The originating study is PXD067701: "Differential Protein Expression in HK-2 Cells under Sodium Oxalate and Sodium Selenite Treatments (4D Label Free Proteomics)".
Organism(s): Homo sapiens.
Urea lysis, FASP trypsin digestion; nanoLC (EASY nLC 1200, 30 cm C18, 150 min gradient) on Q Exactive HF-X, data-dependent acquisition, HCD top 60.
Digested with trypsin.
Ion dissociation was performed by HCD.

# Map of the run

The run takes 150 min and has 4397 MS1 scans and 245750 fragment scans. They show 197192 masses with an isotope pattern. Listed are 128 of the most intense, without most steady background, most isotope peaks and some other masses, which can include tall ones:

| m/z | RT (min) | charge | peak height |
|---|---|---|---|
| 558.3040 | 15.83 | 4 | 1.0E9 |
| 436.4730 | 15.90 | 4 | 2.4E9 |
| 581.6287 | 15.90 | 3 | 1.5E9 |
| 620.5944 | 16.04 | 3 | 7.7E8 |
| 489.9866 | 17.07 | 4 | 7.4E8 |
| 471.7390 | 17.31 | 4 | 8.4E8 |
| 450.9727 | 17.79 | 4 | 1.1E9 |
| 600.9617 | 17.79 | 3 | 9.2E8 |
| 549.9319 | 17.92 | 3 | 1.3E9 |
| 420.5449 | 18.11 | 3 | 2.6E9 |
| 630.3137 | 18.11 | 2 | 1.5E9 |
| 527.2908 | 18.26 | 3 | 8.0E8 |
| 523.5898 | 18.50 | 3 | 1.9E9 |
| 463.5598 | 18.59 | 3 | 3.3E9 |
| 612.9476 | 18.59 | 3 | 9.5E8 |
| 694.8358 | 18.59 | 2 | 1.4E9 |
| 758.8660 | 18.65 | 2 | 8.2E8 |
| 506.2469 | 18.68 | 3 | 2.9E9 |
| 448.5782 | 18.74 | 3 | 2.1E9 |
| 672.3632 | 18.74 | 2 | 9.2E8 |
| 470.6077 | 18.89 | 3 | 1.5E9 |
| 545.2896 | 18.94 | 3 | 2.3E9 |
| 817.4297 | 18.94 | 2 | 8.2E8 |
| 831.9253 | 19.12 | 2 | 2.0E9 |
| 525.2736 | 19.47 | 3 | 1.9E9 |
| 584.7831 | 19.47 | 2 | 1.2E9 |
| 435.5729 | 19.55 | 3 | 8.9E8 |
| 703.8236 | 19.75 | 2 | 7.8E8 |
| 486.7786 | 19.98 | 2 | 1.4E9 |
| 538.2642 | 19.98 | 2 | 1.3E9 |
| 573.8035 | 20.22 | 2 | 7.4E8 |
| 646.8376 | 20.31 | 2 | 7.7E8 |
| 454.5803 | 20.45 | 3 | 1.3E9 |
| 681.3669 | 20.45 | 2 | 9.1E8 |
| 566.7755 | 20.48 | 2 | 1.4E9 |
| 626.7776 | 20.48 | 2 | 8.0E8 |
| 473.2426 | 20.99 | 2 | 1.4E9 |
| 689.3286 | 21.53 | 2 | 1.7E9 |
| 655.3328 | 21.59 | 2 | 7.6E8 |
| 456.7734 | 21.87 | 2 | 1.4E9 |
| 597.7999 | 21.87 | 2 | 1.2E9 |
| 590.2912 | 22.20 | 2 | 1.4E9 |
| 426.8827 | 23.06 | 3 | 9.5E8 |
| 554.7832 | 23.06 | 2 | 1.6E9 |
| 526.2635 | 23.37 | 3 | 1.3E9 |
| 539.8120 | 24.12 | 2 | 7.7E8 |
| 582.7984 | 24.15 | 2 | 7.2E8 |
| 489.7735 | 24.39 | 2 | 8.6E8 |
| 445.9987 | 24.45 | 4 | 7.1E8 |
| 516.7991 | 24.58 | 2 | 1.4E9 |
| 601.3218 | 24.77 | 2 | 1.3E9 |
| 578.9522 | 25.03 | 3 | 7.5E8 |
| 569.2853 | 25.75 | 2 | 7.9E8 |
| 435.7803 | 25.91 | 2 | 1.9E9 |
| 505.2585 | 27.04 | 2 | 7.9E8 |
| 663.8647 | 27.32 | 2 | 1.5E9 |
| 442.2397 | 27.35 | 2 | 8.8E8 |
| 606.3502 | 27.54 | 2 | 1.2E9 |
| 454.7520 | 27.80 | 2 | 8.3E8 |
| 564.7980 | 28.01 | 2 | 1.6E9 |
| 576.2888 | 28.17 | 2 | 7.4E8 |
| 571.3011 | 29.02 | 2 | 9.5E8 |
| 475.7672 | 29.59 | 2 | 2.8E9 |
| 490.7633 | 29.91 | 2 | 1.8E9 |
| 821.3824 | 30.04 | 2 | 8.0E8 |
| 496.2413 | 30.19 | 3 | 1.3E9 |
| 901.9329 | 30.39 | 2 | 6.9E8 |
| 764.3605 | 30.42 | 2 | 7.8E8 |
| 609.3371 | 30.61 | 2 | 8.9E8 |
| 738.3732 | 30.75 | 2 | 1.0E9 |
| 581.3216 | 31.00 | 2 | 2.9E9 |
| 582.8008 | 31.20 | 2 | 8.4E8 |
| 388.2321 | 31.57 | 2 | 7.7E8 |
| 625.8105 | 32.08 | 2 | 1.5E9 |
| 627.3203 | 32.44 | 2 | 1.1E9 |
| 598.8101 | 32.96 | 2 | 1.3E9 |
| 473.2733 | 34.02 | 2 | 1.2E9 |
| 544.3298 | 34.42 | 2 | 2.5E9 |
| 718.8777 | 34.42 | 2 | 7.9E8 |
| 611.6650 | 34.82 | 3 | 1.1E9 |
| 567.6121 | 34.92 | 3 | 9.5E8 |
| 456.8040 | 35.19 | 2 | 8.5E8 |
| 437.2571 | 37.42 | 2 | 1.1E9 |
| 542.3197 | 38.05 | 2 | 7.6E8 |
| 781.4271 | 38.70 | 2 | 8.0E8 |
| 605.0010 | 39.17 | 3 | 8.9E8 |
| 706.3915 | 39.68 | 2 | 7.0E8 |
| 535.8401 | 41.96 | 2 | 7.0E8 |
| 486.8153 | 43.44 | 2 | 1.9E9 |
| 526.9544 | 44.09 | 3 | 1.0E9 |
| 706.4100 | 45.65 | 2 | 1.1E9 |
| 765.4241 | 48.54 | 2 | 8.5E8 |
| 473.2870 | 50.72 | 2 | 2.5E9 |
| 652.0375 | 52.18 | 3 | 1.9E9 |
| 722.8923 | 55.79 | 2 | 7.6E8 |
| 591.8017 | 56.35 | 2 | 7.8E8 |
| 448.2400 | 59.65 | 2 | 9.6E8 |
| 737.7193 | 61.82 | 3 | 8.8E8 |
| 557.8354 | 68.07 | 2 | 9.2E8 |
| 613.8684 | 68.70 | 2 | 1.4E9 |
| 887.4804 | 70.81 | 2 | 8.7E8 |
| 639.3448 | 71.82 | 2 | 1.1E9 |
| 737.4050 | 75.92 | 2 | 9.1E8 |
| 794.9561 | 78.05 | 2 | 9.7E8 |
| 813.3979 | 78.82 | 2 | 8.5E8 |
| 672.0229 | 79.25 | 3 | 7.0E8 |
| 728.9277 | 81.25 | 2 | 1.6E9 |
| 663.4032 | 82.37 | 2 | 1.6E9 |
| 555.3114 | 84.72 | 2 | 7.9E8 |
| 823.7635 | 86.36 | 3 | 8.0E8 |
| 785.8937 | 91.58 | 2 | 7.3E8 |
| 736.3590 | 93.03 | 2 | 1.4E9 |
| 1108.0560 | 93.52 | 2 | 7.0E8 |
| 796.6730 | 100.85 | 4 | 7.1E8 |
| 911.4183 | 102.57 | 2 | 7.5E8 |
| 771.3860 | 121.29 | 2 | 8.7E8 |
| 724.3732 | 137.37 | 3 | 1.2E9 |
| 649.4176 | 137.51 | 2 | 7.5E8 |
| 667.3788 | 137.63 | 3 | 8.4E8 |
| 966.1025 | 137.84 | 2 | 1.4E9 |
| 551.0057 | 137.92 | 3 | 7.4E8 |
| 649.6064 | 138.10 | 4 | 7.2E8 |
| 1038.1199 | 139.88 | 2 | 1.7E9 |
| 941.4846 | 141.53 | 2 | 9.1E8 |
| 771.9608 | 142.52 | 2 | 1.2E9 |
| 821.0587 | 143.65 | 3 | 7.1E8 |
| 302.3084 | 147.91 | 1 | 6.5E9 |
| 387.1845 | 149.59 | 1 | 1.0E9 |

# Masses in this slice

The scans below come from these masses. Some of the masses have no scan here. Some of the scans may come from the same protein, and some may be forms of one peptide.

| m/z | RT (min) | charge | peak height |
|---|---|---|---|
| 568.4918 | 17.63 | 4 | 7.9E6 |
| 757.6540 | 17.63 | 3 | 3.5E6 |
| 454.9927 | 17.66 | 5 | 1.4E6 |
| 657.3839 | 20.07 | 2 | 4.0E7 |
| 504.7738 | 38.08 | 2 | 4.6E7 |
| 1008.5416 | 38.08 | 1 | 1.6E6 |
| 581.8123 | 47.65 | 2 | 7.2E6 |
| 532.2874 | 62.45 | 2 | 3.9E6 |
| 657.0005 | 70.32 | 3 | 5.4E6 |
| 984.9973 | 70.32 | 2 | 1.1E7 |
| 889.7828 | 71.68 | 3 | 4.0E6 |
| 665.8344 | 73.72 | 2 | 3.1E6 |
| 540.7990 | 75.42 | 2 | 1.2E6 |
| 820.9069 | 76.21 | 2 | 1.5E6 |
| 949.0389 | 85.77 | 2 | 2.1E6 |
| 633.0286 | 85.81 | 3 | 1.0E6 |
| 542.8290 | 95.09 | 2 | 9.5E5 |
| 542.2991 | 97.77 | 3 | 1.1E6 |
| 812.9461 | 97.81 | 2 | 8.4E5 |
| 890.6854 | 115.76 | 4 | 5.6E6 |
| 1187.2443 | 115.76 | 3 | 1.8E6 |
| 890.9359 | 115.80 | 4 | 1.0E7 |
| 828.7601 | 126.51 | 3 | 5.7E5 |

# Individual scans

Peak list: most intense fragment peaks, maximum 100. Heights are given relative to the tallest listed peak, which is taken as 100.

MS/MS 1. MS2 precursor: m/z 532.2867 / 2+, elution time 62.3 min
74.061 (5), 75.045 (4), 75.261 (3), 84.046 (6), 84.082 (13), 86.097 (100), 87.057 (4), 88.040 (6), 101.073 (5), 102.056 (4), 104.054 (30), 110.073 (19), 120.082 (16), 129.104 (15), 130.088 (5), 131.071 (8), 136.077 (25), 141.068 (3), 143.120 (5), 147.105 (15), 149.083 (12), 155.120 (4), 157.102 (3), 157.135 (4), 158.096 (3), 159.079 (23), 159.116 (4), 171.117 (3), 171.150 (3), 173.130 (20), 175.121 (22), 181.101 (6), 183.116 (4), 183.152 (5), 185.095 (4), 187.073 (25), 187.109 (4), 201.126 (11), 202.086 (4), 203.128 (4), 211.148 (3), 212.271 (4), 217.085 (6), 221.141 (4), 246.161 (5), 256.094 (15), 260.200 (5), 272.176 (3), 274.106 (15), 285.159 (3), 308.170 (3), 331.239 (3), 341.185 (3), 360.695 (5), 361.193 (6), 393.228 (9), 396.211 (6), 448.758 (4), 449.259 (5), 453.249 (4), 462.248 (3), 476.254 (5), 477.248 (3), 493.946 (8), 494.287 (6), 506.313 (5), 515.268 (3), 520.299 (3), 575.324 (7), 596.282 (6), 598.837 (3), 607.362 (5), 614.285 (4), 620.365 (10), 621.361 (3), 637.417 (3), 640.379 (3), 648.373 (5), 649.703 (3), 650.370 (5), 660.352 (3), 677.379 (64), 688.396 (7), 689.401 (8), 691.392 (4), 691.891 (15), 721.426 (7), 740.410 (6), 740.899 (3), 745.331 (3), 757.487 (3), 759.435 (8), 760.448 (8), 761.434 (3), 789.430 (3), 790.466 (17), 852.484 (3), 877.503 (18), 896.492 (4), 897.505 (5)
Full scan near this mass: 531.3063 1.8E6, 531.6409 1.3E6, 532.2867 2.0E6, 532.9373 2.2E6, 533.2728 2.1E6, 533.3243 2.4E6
Peak identities: y1 +R (175.121), y2 +A (246.161), y3 +F (393.228), y4 +L (506.313), y5 +N (620.365), y6 +G (677.379), y7 +L (790.466), y8 +S (877.503), b2 +DA (187.073), b3 +S (274.106), y1-NH3 (158.096), y6-NH3 (660.352), b3-H2O (256.094), a1 (88.040), a2 (159.079), int SL-CO (173.130), int SL-H2O (183.116), int SL (201.126), int LGN (285.159), immonium L/I (86.097), immonium N (87.057), immonium F (120.082)
Matches:
1. DASLGNLFAR [99%]

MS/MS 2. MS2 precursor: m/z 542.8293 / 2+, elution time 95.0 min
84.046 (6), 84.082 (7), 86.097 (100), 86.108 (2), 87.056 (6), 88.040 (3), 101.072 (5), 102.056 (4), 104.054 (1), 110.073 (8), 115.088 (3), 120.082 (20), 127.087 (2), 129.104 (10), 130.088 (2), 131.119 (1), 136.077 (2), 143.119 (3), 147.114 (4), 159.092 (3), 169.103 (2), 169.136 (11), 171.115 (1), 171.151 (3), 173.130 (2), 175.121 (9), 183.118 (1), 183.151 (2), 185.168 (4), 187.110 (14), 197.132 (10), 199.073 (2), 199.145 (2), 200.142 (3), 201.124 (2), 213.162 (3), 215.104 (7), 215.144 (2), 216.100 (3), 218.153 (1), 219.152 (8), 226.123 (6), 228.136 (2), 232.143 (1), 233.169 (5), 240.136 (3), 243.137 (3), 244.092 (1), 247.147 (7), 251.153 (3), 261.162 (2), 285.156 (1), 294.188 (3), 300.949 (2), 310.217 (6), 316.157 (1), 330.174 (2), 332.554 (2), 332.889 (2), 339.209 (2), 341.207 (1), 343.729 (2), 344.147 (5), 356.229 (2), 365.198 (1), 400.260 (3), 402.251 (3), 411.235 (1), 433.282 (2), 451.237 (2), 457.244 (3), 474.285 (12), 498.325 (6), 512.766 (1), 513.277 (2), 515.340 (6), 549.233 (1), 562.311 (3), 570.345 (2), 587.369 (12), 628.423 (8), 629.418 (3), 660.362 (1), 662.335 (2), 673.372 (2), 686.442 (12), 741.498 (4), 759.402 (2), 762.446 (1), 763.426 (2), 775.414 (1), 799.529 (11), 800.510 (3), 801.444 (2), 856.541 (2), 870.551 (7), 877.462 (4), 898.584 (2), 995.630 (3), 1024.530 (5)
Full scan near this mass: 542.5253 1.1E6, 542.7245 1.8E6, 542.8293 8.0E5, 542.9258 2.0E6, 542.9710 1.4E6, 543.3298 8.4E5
Peak identities: y1 +R (175.121), y3 +NL (402.251), y4 +L (515.340), y5 +L (628.423), y6 +I (741.498), y7 +E (870.551), b2 +DV (215.104), b3 +E (344.147), b4 +I (457.244), a1 (88.040), a2 (187.110), a3 (316.157), immonium E-H2O (84.046), immonium L/I (86.097), immonium N (87.056), immonium E (102.056)
Matches:
1. DVEILLNLR [80%]
2. none of these [20%]

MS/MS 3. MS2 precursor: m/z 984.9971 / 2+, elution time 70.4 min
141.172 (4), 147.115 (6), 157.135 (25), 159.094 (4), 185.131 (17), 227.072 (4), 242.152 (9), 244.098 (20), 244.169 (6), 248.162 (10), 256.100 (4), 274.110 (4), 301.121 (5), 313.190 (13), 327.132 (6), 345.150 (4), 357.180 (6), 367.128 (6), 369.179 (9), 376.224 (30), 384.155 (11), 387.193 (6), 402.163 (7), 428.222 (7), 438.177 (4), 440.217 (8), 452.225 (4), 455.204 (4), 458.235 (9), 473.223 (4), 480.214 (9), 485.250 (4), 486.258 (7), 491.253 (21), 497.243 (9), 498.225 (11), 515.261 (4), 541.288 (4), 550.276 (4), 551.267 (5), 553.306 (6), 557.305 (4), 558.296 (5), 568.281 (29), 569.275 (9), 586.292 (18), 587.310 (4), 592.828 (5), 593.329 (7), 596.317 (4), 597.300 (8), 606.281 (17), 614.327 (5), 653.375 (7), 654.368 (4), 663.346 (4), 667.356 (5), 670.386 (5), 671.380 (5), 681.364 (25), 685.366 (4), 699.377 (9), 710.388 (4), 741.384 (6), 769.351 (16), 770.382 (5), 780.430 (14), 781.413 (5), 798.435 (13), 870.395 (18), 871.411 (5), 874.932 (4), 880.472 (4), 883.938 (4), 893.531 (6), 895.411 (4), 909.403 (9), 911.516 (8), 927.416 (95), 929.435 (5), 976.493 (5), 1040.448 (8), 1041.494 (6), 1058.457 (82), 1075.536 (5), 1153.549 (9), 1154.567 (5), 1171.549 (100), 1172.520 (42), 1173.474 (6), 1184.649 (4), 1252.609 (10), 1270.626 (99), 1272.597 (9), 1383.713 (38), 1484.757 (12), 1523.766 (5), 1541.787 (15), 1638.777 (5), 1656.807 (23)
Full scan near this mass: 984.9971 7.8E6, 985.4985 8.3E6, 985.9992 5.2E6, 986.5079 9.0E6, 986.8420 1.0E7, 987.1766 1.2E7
Peak identities: y1 +K (147.115), y2 +T (248.162), y4 +GA (376.224), y5 +D (491.253), y6 +D (606.281), y7 +Y (769.351), y8 +T (870.395), y9 +G (927.416), y10 +M (1058.457), y11 +L (1171.549), y12 +V (1270.626), y13 +I (1383.713), y14 +T (1484.757), y15 +G (1541.787), y16 +D (1656.807), b2 +AI (185.131), b3 +Q (313.190), b4 +D (428.222), b5 +G (485.250), b6 +T (586.292), b7 +I (699.377), b8 +V (798.435), b9 +L (911.516), y9-H2O (909.403), y9-H2O++ (455.204), y10-H2O (1040.448), y11-H2O (1153.549), y12-H2O (1252.609), y15-H2O (1523.766), y16-H2O (1638.777), y17-H2O++ (883.938), b6-H2O (568.281), b6-NH3 (569.275), b7-H2O (681.364), b8-H2O (780.430), b8-NH3 (781.413), b9-H2O (893.531), a2 (157.135), a6 (558.296), a7 (671.380), p-NH3++ (976.493), int IQ (242.152), int QD (244.098), int IQD (357.180), int DGTI (387.193)
Matches:
1. AIQDGTIVLMGTYDDGATK [99%]

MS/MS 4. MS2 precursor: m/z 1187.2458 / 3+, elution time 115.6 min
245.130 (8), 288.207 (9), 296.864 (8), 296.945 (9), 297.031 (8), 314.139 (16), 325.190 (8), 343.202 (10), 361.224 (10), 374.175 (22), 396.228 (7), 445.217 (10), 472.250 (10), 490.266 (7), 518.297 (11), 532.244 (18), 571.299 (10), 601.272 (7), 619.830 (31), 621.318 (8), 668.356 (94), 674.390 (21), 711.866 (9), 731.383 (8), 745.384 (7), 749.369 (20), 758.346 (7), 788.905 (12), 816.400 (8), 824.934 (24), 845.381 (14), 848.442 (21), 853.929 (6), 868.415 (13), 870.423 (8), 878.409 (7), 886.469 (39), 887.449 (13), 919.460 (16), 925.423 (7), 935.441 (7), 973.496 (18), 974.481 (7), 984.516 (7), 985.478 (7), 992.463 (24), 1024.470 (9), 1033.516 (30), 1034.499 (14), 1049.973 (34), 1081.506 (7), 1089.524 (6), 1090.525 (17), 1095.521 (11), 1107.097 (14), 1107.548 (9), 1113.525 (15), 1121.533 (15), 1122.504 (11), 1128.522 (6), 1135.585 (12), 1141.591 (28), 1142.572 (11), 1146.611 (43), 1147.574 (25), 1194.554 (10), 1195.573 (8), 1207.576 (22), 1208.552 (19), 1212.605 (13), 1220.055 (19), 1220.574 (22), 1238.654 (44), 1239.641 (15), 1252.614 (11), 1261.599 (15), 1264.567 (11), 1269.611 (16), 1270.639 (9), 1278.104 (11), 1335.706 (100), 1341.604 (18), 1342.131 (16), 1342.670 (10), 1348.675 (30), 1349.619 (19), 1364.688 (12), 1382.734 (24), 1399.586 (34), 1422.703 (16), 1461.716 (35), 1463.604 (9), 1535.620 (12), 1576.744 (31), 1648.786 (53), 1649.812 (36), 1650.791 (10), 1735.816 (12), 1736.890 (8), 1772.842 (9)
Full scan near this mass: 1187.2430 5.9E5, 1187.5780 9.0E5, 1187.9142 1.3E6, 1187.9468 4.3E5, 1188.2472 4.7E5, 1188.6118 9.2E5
Peak identities: y3 +SVR (361.224), y6 +QME (749.369), y7 +V (848.442), y8 +A (919.460), y9 +N (1033.516), y10 +L (1146.611), y11 +D (1261.599), y12 +S (1348.675), y13 +L (1461.716), y14 +D (1576.744), y21++ (1220.055), b4 (343.202), b5 +F (490.266), b8 +C[Carbamidomethyl]LD (878.409), b10 +KD (1121.533), b13++ +ALR (731.383), b14++ +D (788.905), b17++ +EYD (992.463), b18++ +D (1049.973), y28-H2O++ (1650.791), b4-H2O (325.190), b5-H2O (472.250), b7-H2O (745.384)
Matches:
1. GLATFC[Carbamidomethyl]LDKDALRDEYDDLSDLNAVQMESVR [98%]

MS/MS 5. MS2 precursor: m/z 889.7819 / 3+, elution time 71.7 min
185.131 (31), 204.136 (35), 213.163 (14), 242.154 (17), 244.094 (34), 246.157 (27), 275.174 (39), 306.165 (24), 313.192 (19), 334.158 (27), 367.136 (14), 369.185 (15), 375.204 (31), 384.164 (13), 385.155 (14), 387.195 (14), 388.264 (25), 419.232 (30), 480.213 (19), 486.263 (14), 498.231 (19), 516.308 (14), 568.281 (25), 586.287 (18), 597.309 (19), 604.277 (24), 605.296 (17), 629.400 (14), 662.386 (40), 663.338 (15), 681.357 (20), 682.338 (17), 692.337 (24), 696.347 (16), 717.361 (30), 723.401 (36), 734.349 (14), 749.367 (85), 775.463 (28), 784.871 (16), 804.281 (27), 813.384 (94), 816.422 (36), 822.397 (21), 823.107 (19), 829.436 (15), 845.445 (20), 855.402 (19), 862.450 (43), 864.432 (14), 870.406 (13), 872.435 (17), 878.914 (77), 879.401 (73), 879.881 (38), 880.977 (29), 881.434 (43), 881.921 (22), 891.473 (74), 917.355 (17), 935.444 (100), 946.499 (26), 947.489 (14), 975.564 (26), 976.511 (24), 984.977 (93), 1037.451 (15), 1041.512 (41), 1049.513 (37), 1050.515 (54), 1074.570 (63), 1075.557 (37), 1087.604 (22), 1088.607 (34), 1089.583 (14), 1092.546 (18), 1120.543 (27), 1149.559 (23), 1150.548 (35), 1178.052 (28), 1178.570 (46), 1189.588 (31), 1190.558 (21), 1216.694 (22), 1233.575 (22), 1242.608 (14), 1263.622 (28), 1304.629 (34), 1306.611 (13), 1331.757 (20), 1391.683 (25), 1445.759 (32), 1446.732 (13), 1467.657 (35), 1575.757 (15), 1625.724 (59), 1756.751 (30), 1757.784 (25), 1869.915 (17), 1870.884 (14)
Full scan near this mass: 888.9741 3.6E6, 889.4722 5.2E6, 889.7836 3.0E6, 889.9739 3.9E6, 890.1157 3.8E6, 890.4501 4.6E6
Compared with scan 3, this peptide measures about 698.34 Da heavier. Recurring here: that scan's b2, b3 and b6. Moved by the same mass: that scan's y1 to 845.445 (y7 here), y2 to 946.499 (y8 here), y4 to 1074.570 (y10 here), y5 to 1189.588 (y11 here), y6 to 1304.629 (y12 here).
Peak identities: y2 +AR (246.157), y3 +E (375.204), y5 +ND (604.277), y6 +L (717.361), y7 +K (845.445), y8 +T (946.499), y10 +GA (1074.570), y11 +D (1189.588), y12 +D (1304.629), y13 +Y (1467.657), y13++ (734.349), y14++ +T (784.871), y15 +G (1625.724), y15++ (813.384), y16 +M (1756.751), y16++ (878.914), y17++ +L (935.444), y18++ +V (984.977), y19++ +I (1041.512), y21++ +GT (1120.543), y22++ +D (1178.052), b2 +AI (185.131), b3 +Q (313.192), b6 +DGT (586.287), y23-NH3++ (1233.575), b6-H2O (568.281), b7-H2O (681.357), b7-NH3 (682.338), b15-H2O (1575.757), int DGA (244.094)
Matches:
1. AIQDGTIVLMGTYDDGATKLNDEAR [99%]

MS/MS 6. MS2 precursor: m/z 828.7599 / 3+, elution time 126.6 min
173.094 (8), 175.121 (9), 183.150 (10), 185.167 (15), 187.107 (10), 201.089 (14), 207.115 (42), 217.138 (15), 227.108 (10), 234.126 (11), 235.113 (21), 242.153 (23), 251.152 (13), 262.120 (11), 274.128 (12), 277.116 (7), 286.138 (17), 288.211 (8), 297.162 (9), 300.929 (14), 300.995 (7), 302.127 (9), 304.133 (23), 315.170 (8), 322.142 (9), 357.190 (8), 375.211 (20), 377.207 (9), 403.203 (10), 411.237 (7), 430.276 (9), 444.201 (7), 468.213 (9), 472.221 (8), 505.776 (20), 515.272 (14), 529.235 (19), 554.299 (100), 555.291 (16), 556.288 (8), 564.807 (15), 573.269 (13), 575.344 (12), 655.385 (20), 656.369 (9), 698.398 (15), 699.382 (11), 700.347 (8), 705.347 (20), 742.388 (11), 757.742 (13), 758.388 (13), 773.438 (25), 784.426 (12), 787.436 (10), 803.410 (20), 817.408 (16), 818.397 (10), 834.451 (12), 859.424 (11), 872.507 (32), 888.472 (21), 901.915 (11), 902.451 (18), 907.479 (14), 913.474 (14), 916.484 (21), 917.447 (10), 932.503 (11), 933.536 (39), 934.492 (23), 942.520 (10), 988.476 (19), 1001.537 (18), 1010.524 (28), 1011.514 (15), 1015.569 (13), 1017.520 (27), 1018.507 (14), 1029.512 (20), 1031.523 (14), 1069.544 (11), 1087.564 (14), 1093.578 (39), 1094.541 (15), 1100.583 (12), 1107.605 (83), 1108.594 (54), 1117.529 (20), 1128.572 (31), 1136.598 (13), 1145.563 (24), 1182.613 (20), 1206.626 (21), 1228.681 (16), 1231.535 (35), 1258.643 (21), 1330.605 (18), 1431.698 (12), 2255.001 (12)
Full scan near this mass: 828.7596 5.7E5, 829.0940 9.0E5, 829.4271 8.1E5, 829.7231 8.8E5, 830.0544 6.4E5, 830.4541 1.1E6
Peak identities: y1 +R (175.121), y6 (655.385), y7 +E (784.426), y8 +E (913.474), y9 +P (1010.524), y9++ (505.776), y10++ +P (554.299), b4 (403.203), b9 (934.492), b5-H2O (472.221), b6-H2O (573.269), b8-H2O (817.408), a2 (217.138)
Matches:
1. MLSASTMLVQWEPPEEPNGLVR [90%]

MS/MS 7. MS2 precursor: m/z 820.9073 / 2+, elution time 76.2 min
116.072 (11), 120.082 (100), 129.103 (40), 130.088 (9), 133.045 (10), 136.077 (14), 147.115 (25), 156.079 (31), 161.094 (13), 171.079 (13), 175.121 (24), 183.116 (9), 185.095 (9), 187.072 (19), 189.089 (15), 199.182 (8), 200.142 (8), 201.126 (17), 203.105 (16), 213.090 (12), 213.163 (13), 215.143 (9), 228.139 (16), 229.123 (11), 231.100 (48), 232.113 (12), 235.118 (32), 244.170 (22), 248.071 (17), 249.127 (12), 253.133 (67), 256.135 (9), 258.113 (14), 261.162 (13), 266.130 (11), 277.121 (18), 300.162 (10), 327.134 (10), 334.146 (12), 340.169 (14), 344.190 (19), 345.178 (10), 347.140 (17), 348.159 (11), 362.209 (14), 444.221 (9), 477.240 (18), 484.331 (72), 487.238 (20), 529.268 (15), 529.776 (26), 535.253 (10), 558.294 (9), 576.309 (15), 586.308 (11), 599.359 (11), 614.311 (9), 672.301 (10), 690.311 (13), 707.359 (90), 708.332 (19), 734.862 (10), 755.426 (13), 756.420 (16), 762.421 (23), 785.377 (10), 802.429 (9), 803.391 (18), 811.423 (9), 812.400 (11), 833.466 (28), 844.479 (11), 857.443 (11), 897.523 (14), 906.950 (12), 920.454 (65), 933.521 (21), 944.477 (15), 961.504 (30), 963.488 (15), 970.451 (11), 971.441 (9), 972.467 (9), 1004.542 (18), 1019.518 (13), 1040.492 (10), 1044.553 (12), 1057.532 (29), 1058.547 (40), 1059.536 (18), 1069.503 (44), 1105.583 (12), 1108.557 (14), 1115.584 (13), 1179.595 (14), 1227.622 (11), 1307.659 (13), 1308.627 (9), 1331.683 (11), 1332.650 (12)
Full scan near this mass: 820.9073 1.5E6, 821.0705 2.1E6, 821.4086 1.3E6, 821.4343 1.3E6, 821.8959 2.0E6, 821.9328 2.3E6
Peak identities: y1 +K (147.115), y3 +NT (362.209), y4 +D (477.240), y5 +V (576.309), y6 +M (707.359), y8 +LI (933.521), y9 +A (1004.542), y10 +T (1105.583), y12 +SD (1307.659), b2 +EG (187.072), b3 +F (334.146), y1-H2O (129.103), y1-NH3 (130.088), y3-H2O (344.190), y3-NH3 (345.178), y5-H2O (558.294), y6-NH3 (690.311), y7-H2O (802.429), y7-NH3 (803.391), p-NH3++ (812.400), immonium F (120.082)
Matches:
1. EGFSDTALIMVDNTK [99%]

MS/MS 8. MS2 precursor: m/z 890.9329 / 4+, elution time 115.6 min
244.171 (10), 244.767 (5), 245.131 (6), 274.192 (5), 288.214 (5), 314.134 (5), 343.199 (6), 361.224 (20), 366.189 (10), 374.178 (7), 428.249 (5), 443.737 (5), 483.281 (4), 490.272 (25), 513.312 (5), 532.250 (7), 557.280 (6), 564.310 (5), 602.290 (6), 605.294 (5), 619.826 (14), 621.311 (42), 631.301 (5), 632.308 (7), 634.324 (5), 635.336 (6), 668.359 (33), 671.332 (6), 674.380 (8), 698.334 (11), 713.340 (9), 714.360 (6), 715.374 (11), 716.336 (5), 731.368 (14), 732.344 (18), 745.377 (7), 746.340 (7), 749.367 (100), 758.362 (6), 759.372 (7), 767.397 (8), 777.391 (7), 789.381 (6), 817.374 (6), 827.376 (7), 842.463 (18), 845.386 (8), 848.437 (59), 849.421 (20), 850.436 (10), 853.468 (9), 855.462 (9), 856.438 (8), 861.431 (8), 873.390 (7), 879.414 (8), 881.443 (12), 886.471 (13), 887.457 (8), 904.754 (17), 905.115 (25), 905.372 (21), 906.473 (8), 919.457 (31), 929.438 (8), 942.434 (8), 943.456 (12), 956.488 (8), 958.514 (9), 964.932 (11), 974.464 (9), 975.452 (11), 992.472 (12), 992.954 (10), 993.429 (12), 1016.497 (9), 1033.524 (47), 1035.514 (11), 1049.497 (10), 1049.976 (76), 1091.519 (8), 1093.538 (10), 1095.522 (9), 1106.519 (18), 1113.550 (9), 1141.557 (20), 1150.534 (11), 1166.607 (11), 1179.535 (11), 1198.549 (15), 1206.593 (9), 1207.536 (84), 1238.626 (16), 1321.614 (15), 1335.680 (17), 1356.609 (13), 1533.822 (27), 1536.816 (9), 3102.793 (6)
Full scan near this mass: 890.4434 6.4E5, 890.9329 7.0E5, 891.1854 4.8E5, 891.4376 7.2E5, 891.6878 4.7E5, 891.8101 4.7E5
Peak identities: no assignments
Matches: unknown

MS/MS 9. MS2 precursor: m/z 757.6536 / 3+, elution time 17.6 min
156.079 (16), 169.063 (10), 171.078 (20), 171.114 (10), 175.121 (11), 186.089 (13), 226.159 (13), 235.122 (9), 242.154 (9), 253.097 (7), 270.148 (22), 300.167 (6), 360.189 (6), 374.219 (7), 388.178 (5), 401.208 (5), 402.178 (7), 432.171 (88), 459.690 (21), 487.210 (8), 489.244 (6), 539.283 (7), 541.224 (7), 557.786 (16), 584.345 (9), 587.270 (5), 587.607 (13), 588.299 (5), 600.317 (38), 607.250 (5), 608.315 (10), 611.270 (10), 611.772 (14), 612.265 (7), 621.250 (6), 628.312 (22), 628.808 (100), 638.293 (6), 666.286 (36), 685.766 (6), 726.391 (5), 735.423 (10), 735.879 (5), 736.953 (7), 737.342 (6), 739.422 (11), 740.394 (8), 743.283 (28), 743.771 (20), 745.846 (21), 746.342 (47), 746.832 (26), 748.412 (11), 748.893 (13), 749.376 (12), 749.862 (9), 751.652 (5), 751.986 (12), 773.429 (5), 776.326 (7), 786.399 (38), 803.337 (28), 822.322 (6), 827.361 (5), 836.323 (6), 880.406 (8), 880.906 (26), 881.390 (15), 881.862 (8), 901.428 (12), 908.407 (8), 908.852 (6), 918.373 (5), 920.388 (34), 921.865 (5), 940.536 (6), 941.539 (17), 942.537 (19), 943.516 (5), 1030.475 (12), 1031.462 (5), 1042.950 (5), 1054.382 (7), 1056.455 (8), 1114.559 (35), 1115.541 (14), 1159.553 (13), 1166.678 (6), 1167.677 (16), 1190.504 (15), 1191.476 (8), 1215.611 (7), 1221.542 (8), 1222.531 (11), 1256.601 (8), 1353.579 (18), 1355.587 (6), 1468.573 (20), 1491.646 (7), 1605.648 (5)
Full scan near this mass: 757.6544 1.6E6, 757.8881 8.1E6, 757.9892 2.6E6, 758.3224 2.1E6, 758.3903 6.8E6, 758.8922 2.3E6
Peak identities: y1 +R (175.121), y3 +AQ (374.219), y5 +PE (600.317), y6 +W (786.399), y7 +D (901.428), y8 +E (1030.475), y9 +C[Carbamidomethyl] (1190.504), y10 +Y (1353.579), y12 +HD (1605.648), y14++ +PH (920.388), b3 +C[Carbamidomethyl]RD (432.171), b5 +PH (666.286), b6 +H (803.337), b6++ (402.178), b7 +D (918.373), b7++ (459.690), b8++ +Y (541.224), b10++ +C[Carbamidomethyl]E (685.766), b11++ +D (743.283), b12++ +W (836.323), a5 (638.293), p-H2O+++ (751.652), int DPHH (487.210), p-H2O+++ 13C (751.986)
Matches:
1. C[Carbamidomethyl]RDPHHDYC[Carbamidomethyl]EDWPEAQR [99%]

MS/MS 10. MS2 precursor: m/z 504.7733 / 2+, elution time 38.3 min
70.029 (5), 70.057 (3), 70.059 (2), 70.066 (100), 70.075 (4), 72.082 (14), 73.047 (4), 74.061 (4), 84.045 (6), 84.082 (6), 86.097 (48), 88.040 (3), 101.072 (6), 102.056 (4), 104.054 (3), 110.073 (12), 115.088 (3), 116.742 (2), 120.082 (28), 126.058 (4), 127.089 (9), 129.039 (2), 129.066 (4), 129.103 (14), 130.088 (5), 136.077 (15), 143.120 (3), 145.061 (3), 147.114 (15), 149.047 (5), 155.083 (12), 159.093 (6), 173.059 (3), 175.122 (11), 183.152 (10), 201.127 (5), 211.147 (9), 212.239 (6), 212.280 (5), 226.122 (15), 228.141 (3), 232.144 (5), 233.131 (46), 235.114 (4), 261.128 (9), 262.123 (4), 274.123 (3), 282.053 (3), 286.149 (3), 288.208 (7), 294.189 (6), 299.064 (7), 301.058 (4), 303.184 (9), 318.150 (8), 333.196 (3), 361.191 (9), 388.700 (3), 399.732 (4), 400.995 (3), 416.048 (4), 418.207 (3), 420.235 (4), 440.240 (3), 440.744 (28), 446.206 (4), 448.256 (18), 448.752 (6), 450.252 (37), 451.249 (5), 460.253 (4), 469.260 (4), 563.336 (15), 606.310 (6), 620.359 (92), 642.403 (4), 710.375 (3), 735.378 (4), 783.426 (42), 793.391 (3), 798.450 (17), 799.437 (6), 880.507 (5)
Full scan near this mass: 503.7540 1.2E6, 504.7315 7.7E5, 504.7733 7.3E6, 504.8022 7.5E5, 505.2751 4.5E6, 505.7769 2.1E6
Peak identities: y1 +R (175.122), y2 +G (232.144), y3 +A (303.184), y4 +F (450.252), y5 +I (563.336), y6 +G (620.359), y7 +Y (783.426), y8++ +P (440.744), y9++ +G (469.260), b2 +AG (129.066), b3 +P (226.122), b5 +YG (446.206), a2 (101.072), int GP-CO (127.089), int GP (155.083), int PY-CO (233.131), int PY (261.128), int GPY (318.150), immonium P (70.066), immonium L/I (86.097), immonium F (120.082), immonium Y (136.077)
Matches:
1. AGPYGIFAGR [99%]

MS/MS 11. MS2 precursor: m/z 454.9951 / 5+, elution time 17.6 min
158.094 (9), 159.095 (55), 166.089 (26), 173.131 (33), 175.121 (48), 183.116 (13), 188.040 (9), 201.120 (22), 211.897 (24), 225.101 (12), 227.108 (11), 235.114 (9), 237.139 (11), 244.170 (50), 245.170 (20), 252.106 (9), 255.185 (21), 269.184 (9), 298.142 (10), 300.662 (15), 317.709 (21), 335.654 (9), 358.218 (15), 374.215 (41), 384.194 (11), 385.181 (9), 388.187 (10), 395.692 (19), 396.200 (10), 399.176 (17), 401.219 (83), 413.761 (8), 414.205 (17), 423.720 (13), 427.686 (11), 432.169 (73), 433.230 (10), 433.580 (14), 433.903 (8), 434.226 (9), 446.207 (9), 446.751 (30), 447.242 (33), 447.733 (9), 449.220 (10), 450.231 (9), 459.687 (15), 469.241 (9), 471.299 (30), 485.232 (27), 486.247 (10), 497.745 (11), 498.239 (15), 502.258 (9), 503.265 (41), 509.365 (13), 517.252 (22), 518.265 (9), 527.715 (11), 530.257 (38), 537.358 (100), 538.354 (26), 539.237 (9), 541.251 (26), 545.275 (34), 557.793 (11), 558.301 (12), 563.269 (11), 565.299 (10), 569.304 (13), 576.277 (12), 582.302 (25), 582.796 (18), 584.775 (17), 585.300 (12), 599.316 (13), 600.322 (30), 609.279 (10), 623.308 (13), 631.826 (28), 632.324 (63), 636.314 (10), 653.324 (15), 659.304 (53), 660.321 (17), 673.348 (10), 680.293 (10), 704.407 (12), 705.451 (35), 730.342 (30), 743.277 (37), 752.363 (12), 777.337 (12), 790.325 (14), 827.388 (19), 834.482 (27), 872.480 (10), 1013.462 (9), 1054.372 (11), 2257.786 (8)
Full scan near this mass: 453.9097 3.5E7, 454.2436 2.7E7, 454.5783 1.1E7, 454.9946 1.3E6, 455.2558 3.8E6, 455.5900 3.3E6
Same neutral mass as scan 9, in a different charge state and at about the same time. The peaks in common include that scan's b3, b7++, b11++, y1, y3 and y5.
Peak identities: y1 +R (175.121), y3 +AQ (374.215), y4 +E (503.265), y5 +P (600.322), y5++ (300.662), b3 +C[Carbamidomethyl]RD (432.169), b7++ (459.687), b11++ (743.277), y1-NH3 (158.094), y5-H2O (582.302), y6-NH3++ (385.181), y8-NH3 (1013.462), immonium W (159.095)
Matches:
1. C[Carbamidomethyl]RDPHHDYC[Carbamidomethyl]EDWPEAQR [90%]
Another precursor seems to contribute: VARPLPAEEPER, charge 3, m/z 455.26; its peaks: y3 (401.219), b5 (537.358), y5 (659.304), b7 (705.451), y6 (730.342)

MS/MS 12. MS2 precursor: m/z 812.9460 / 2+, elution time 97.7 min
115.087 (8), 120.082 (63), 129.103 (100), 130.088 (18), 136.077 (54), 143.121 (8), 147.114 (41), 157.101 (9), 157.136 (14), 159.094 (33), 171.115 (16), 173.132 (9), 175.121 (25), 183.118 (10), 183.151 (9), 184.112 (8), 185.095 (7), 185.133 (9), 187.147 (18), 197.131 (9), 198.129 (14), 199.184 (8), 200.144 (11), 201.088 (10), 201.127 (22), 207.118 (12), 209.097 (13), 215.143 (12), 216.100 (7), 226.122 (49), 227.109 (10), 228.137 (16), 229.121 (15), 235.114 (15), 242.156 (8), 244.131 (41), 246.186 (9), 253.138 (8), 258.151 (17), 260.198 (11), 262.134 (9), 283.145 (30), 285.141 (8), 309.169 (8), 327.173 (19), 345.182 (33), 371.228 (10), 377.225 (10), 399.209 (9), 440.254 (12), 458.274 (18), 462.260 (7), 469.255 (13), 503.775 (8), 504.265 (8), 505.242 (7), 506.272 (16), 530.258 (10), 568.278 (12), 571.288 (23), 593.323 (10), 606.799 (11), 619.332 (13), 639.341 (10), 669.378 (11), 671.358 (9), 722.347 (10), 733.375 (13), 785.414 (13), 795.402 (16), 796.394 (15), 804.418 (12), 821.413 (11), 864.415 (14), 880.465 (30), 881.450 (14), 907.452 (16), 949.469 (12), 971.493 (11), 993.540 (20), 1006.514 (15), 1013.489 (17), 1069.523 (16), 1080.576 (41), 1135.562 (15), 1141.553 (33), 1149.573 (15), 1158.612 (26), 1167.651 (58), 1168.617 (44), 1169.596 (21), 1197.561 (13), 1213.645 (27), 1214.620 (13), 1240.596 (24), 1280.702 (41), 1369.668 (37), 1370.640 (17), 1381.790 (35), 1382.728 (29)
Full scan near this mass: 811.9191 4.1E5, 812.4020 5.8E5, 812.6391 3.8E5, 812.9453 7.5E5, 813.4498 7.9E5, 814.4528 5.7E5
Peak identities: y1 +K (147.114), y2 +V (246.186), y3 +M (377.225), y4 +E (506.272), y7 +FNI (880.465), y8 +I (993.540), y9 +S (1080.576), y11 +LS (1280.702), b2 +DK (244.131), b3 +T (345.182), b9 (1006.514), b9++ (503.775), y1-H2O (129.103), y1-NH3 (130.088), b2-H2O (226.122), b3-H2O (327.173), b4-H2O (440.254), p-NH3++ (804.418), immonium F (120.082)
Matches:
1. DKTLSSIFNIEMVK [99%]

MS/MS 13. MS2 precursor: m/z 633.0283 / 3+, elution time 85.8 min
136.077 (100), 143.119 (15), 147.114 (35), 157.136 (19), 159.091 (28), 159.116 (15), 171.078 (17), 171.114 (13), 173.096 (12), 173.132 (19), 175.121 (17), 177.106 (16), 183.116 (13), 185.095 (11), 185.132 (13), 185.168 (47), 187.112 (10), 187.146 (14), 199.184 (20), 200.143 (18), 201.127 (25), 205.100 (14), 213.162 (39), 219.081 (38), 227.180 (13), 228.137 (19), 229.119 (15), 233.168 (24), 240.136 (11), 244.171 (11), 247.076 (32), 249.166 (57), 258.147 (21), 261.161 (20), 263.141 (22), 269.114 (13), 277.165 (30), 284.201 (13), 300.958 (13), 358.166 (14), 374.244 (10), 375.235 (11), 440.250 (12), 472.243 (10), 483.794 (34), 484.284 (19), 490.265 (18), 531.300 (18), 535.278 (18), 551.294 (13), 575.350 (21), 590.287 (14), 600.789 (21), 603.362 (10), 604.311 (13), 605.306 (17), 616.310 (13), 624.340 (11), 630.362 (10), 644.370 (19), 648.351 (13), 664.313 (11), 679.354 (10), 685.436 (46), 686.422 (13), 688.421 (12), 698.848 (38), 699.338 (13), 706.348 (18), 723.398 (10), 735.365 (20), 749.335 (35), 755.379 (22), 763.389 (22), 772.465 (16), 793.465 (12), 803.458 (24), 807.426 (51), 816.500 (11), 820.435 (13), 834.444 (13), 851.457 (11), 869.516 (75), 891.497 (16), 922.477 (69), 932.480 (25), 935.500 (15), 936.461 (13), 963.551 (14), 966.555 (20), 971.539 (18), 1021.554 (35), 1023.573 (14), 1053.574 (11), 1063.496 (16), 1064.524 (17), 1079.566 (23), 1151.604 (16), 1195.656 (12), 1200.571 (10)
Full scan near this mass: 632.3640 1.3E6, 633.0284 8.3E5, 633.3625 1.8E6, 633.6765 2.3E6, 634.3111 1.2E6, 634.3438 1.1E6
Peak identities: y1 +K (147.114), y3 +QV (374.244), y4++ +I (244.171), y6 +PT (685.436), y7 +S (772.465), y8 +P (869.516), y9 +P (966.555), y9++ (483.794), y10 +G (1023.573), y12 +GD (1195.656), y16++ (807.426), b2 +VL (213.162), b3 +A (284.201), b6 +FTA (603.362), y17-NH3++ (834.444), a2 (185.168), int AVG (228.137), int PSPTIQ (624.340)
Matches:
1. VLAFTAVGDGPPSPTIQVK [99%]

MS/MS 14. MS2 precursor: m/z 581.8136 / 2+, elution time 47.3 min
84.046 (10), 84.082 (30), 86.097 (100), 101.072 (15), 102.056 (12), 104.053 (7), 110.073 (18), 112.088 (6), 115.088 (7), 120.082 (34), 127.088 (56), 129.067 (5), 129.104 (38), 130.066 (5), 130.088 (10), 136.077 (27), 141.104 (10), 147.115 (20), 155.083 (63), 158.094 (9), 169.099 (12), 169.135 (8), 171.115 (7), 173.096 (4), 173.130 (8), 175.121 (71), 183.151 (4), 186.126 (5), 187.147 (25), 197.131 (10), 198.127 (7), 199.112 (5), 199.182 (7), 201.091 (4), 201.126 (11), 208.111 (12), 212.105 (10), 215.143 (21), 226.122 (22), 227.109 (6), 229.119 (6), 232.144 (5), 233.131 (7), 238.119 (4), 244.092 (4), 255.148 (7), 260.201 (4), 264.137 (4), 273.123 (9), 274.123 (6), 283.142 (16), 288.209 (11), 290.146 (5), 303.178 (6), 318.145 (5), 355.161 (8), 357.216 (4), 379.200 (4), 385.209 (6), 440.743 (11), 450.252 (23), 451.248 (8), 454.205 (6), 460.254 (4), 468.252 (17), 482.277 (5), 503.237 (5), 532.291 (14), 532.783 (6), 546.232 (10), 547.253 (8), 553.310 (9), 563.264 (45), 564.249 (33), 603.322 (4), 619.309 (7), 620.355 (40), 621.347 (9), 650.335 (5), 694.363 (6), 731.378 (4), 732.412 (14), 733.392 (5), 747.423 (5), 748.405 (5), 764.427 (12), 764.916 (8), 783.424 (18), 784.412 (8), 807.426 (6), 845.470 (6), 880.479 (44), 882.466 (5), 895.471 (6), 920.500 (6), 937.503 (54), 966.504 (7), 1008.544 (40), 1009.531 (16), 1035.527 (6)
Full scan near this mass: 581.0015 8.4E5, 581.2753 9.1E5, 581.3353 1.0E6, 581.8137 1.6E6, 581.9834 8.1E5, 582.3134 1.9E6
Compared with scan 10, the neutral mass is about 154.08 Da heavier. The peaks in common include scan 10's y1, y2, y3, y4, y6, y7 and y8++. Moved by the same mass: that scan's b2 to 283.142 (b4 here).
Peak identities: y1 +R (175.121), y2 +G (232.144), y3 +A (303.178), y4 +F (450.252), y6 +GI (620.355), y7 +Y (783.424), y8 +P (880.479), y8++ (440.743), y9 +G (937.503), y10 +A (1008.544), b2 +GP (155.083), b3 +A (226.122), b4 +G (283.142), y1-NH3 (158.094), b3-H2O (208.111), a2 (127.088), a3 (198.127), a4 (255.148), int AG-CO (101.072), int AG (129.067), int PA-CO (141.104), int PA (169.099), int GI (171.115), immonium L/I (86.097), immonium R-NH3 (112.088), immonium F (120.082), immonium Y (136.077)
Matches:
1. GPAGPYGIFAGR [99%]

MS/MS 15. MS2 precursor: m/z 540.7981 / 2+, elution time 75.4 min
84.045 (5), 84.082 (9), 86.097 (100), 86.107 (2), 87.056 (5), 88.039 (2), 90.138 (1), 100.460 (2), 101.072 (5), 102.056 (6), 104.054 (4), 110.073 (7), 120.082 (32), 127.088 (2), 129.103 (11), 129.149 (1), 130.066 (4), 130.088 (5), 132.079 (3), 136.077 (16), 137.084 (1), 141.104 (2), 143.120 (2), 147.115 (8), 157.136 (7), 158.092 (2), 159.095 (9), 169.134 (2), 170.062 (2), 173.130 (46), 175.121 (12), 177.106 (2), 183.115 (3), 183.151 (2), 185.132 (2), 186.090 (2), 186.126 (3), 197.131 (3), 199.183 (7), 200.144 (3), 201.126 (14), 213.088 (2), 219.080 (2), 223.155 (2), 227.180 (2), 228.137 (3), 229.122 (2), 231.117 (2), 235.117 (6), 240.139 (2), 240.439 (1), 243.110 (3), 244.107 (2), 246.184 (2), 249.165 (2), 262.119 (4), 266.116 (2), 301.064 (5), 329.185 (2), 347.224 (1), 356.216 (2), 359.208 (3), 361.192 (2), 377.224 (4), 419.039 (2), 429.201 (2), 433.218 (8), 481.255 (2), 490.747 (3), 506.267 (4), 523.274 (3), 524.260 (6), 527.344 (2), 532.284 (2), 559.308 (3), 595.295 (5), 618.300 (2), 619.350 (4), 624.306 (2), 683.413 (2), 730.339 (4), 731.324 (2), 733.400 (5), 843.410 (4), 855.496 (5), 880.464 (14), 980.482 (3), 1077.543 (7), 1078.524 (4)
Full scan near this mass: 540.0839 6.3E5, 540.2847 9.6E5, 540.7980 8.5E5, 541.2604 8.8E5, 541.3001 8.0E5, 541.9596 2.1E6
Against scan 12, this peptide measures about 544.30 Da lighter. The peaks in common include that scan's y1, y2, y3, y4 and y7.
Peak identities: y1 +K (147.115), y2 +V (246.184), y3 +M (377.224), y4 +E (506.267), y5 +I (619.350), y6 +N (733.400), y7 +F (880.464), b2 +SI (201.126), y1-H2O (129.103), y1-NH3 (130.088), b2-H2O (183.115), a2 (173.130), p-NH3++ (532.284), int NI (228.137), int MV (231.117), int FN (262.119), immonium E-H2O (84.045), immonium K-NH3 (84.082), immonium L/I (86.097), immonium N (87.056), immonium E (102.056), immonium M (104.054), immonium F (120.082)
Matches:
1. SIFNIEMVK [99%]

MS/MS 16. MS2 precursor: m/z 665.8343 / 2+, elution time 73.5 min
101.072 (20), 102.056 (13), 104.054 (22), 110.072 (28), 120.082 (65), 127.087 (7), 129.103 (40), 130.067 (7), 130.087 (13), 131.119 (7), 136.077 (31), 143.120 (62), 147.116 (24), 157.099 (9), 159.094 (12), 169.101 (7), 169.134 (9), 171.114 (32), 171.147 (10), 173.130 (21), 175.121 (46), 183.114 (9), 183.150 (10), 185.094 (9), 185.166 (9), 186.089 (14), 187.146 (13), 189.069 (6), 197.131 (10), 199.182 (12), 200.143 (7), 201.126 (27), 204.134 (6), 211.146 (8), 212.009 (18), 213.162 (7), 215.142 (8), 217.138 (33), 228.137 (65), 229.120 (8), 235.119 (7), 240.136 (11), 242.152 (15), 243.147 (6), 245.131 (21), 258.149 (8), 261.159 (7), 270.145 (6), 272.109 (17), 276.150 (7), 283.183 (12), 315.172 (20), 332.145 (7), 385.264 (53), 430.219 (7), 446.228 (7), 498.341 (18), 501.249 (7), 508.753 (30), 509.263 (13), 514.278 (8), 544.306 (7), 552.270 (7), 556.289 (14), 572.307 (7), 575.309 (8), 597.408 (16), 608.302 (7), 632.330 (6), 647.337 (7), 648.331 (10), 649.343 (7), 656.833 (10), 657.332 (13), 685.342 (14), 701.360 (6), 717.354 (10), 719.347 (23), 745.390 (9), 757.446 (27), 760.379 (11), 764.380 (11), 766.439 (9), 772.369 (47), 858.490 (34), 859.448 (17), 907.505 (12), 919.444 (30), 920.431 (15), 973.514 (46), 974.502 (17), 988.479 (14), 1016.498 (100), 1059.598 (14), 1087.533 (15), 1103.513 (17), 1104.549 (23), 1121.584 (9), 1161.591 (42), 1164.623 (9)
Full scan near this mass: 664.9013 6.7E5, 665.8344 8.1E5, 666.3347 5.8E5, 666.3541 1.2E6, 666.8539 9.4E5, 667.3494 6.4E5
Peak identities: y1 +R (175.121), y4 +YAF (556.289), y5 +E (685.342), y6 +S (772.369), y7 +F (919.444), y8 +P (1016.498), y8++ (508.753), y9 +S (1103.513), y9++ (552.270), b3 +GGL (228.137), b4 +S (315.172), b9-H2O (920.431), a3 (200.143), p-H2O++ (656.833), p-NH3++ (657.332), int GLS-H2O (240.136), int GLS (258.149), immonium E (102.056), immonium F (120.082), immonium Y (136.077)
Matches:
1. GGLSPFSEYAFR [99%]

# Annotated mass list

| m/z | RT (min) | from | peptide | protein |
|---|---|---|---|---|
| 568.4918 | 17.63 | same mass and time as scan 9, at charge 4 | C[Carbamidomethyl]RDPHHDYC[Carbamidomethyl]EDWPEAQR | EMC8 |
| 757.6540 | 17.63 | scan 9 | C[Carbamidomethyl]RDPHHDYC[Carbamidomethyl]EDWPEAQR | EMC8 |
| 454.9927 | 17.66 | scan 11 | C[Carbamidomethyl]RDPHHDYC[Carbamidomethyl]EDWPEAQR | EMC8 |
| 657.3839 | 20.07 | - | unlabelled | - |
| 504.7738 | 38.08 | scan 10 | AGPYGIFAGR | PGRMC2 |
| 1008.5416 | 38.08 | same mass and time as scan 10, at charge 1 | AGPYGIFAGR | PGRMC2 |
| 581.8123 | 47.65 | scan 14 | GPAGPYGIFAGR | PGRMC2 |
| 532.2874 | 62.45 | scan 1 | DASLGNLFAR | FAM3C |
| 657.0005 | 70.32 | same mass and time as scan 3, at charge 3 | AIQDGTIVLMGTYDDGATK | FAM3C |
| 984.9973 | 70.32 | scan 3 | AIQDGTIVLMGTYDDGATK | FAM3C |
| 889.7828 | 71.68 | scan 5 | AIQDGTIVLMGTYDDGATKLNDEAR | FAM3C |
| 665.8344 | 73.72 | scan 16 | GGLSPFSEYAFR | PTPRF |
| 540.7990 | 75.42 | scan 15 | SIFNIEMVK | ATPAF1 |
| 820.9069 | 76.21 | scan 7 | EGFSDTALIMVDNTK | EMC8 |
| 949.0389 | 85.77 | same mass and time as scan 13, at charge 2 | VLAFTAVGDGPPSPTIQVK | PTPRF |
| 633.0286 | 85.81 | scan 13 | VLAFTAVGDGPPSPTIQVK | PTPRF |
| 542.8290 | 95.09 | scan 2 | DVEILLNLR (uncertain) | RINT1, if the peptide is right |
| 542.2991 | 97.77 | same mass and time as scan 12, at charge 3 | DKTLSSIFNIEMVK | ATPAF1 |
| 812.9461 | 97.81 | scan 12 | DKTLSSIFNIEMVK | ATPAF1 |
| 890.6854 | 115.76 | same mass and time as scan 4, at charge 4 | GLATFC[Carbamidomethyl]LDKDALRDEYDDLSDLNAVQMESVR | PGRMC2 |
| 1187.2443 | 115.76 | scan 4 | GLATFC[Carbamidomethyl]LDKDALRDEYDDLSDLNAVQMESVR | PGRMC2 |
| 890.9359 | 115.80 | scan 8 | unlabelled | - |
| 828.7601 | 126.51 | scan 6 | MLSASTMLVQWEPPEEPNGLVR | PTPRF |

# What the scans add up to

- Scans 1, 3 and 5: 3 peptides of Protein FAM3C (FAM3C, Q92520). These scans cover residues 32-41 and 138-162 of its 227 residues.
- Scans 4, 10 and 14: 3 peptides of Membrane-associated progesterone receptor component 2 (PGRMC2, O15173). These scans cover residues 138-149 and 154-184 of its 223 residues.
- Scans 6, 13 and 16: 3 peptides of Receptor-type tyrosine-protein phosphatase F (PTPRF, P10586). These scans cover residues 377-388, 424-445 and 488-506 of its 1907 residues.
- Scans 7, 9 and 11: 2 peptides of ER membrane protein complex subunit 8 (EMC8, O43402). These scans cover residues 117-131 and 153-169 of its 210 residues.
- Scans 12 and 15: 2 peptides of ATP synthase mitochondrial F1 complex assembly factor 1 (ATPAF1, Q5TC12). These scans cover residues 141-154 of its 328 residues.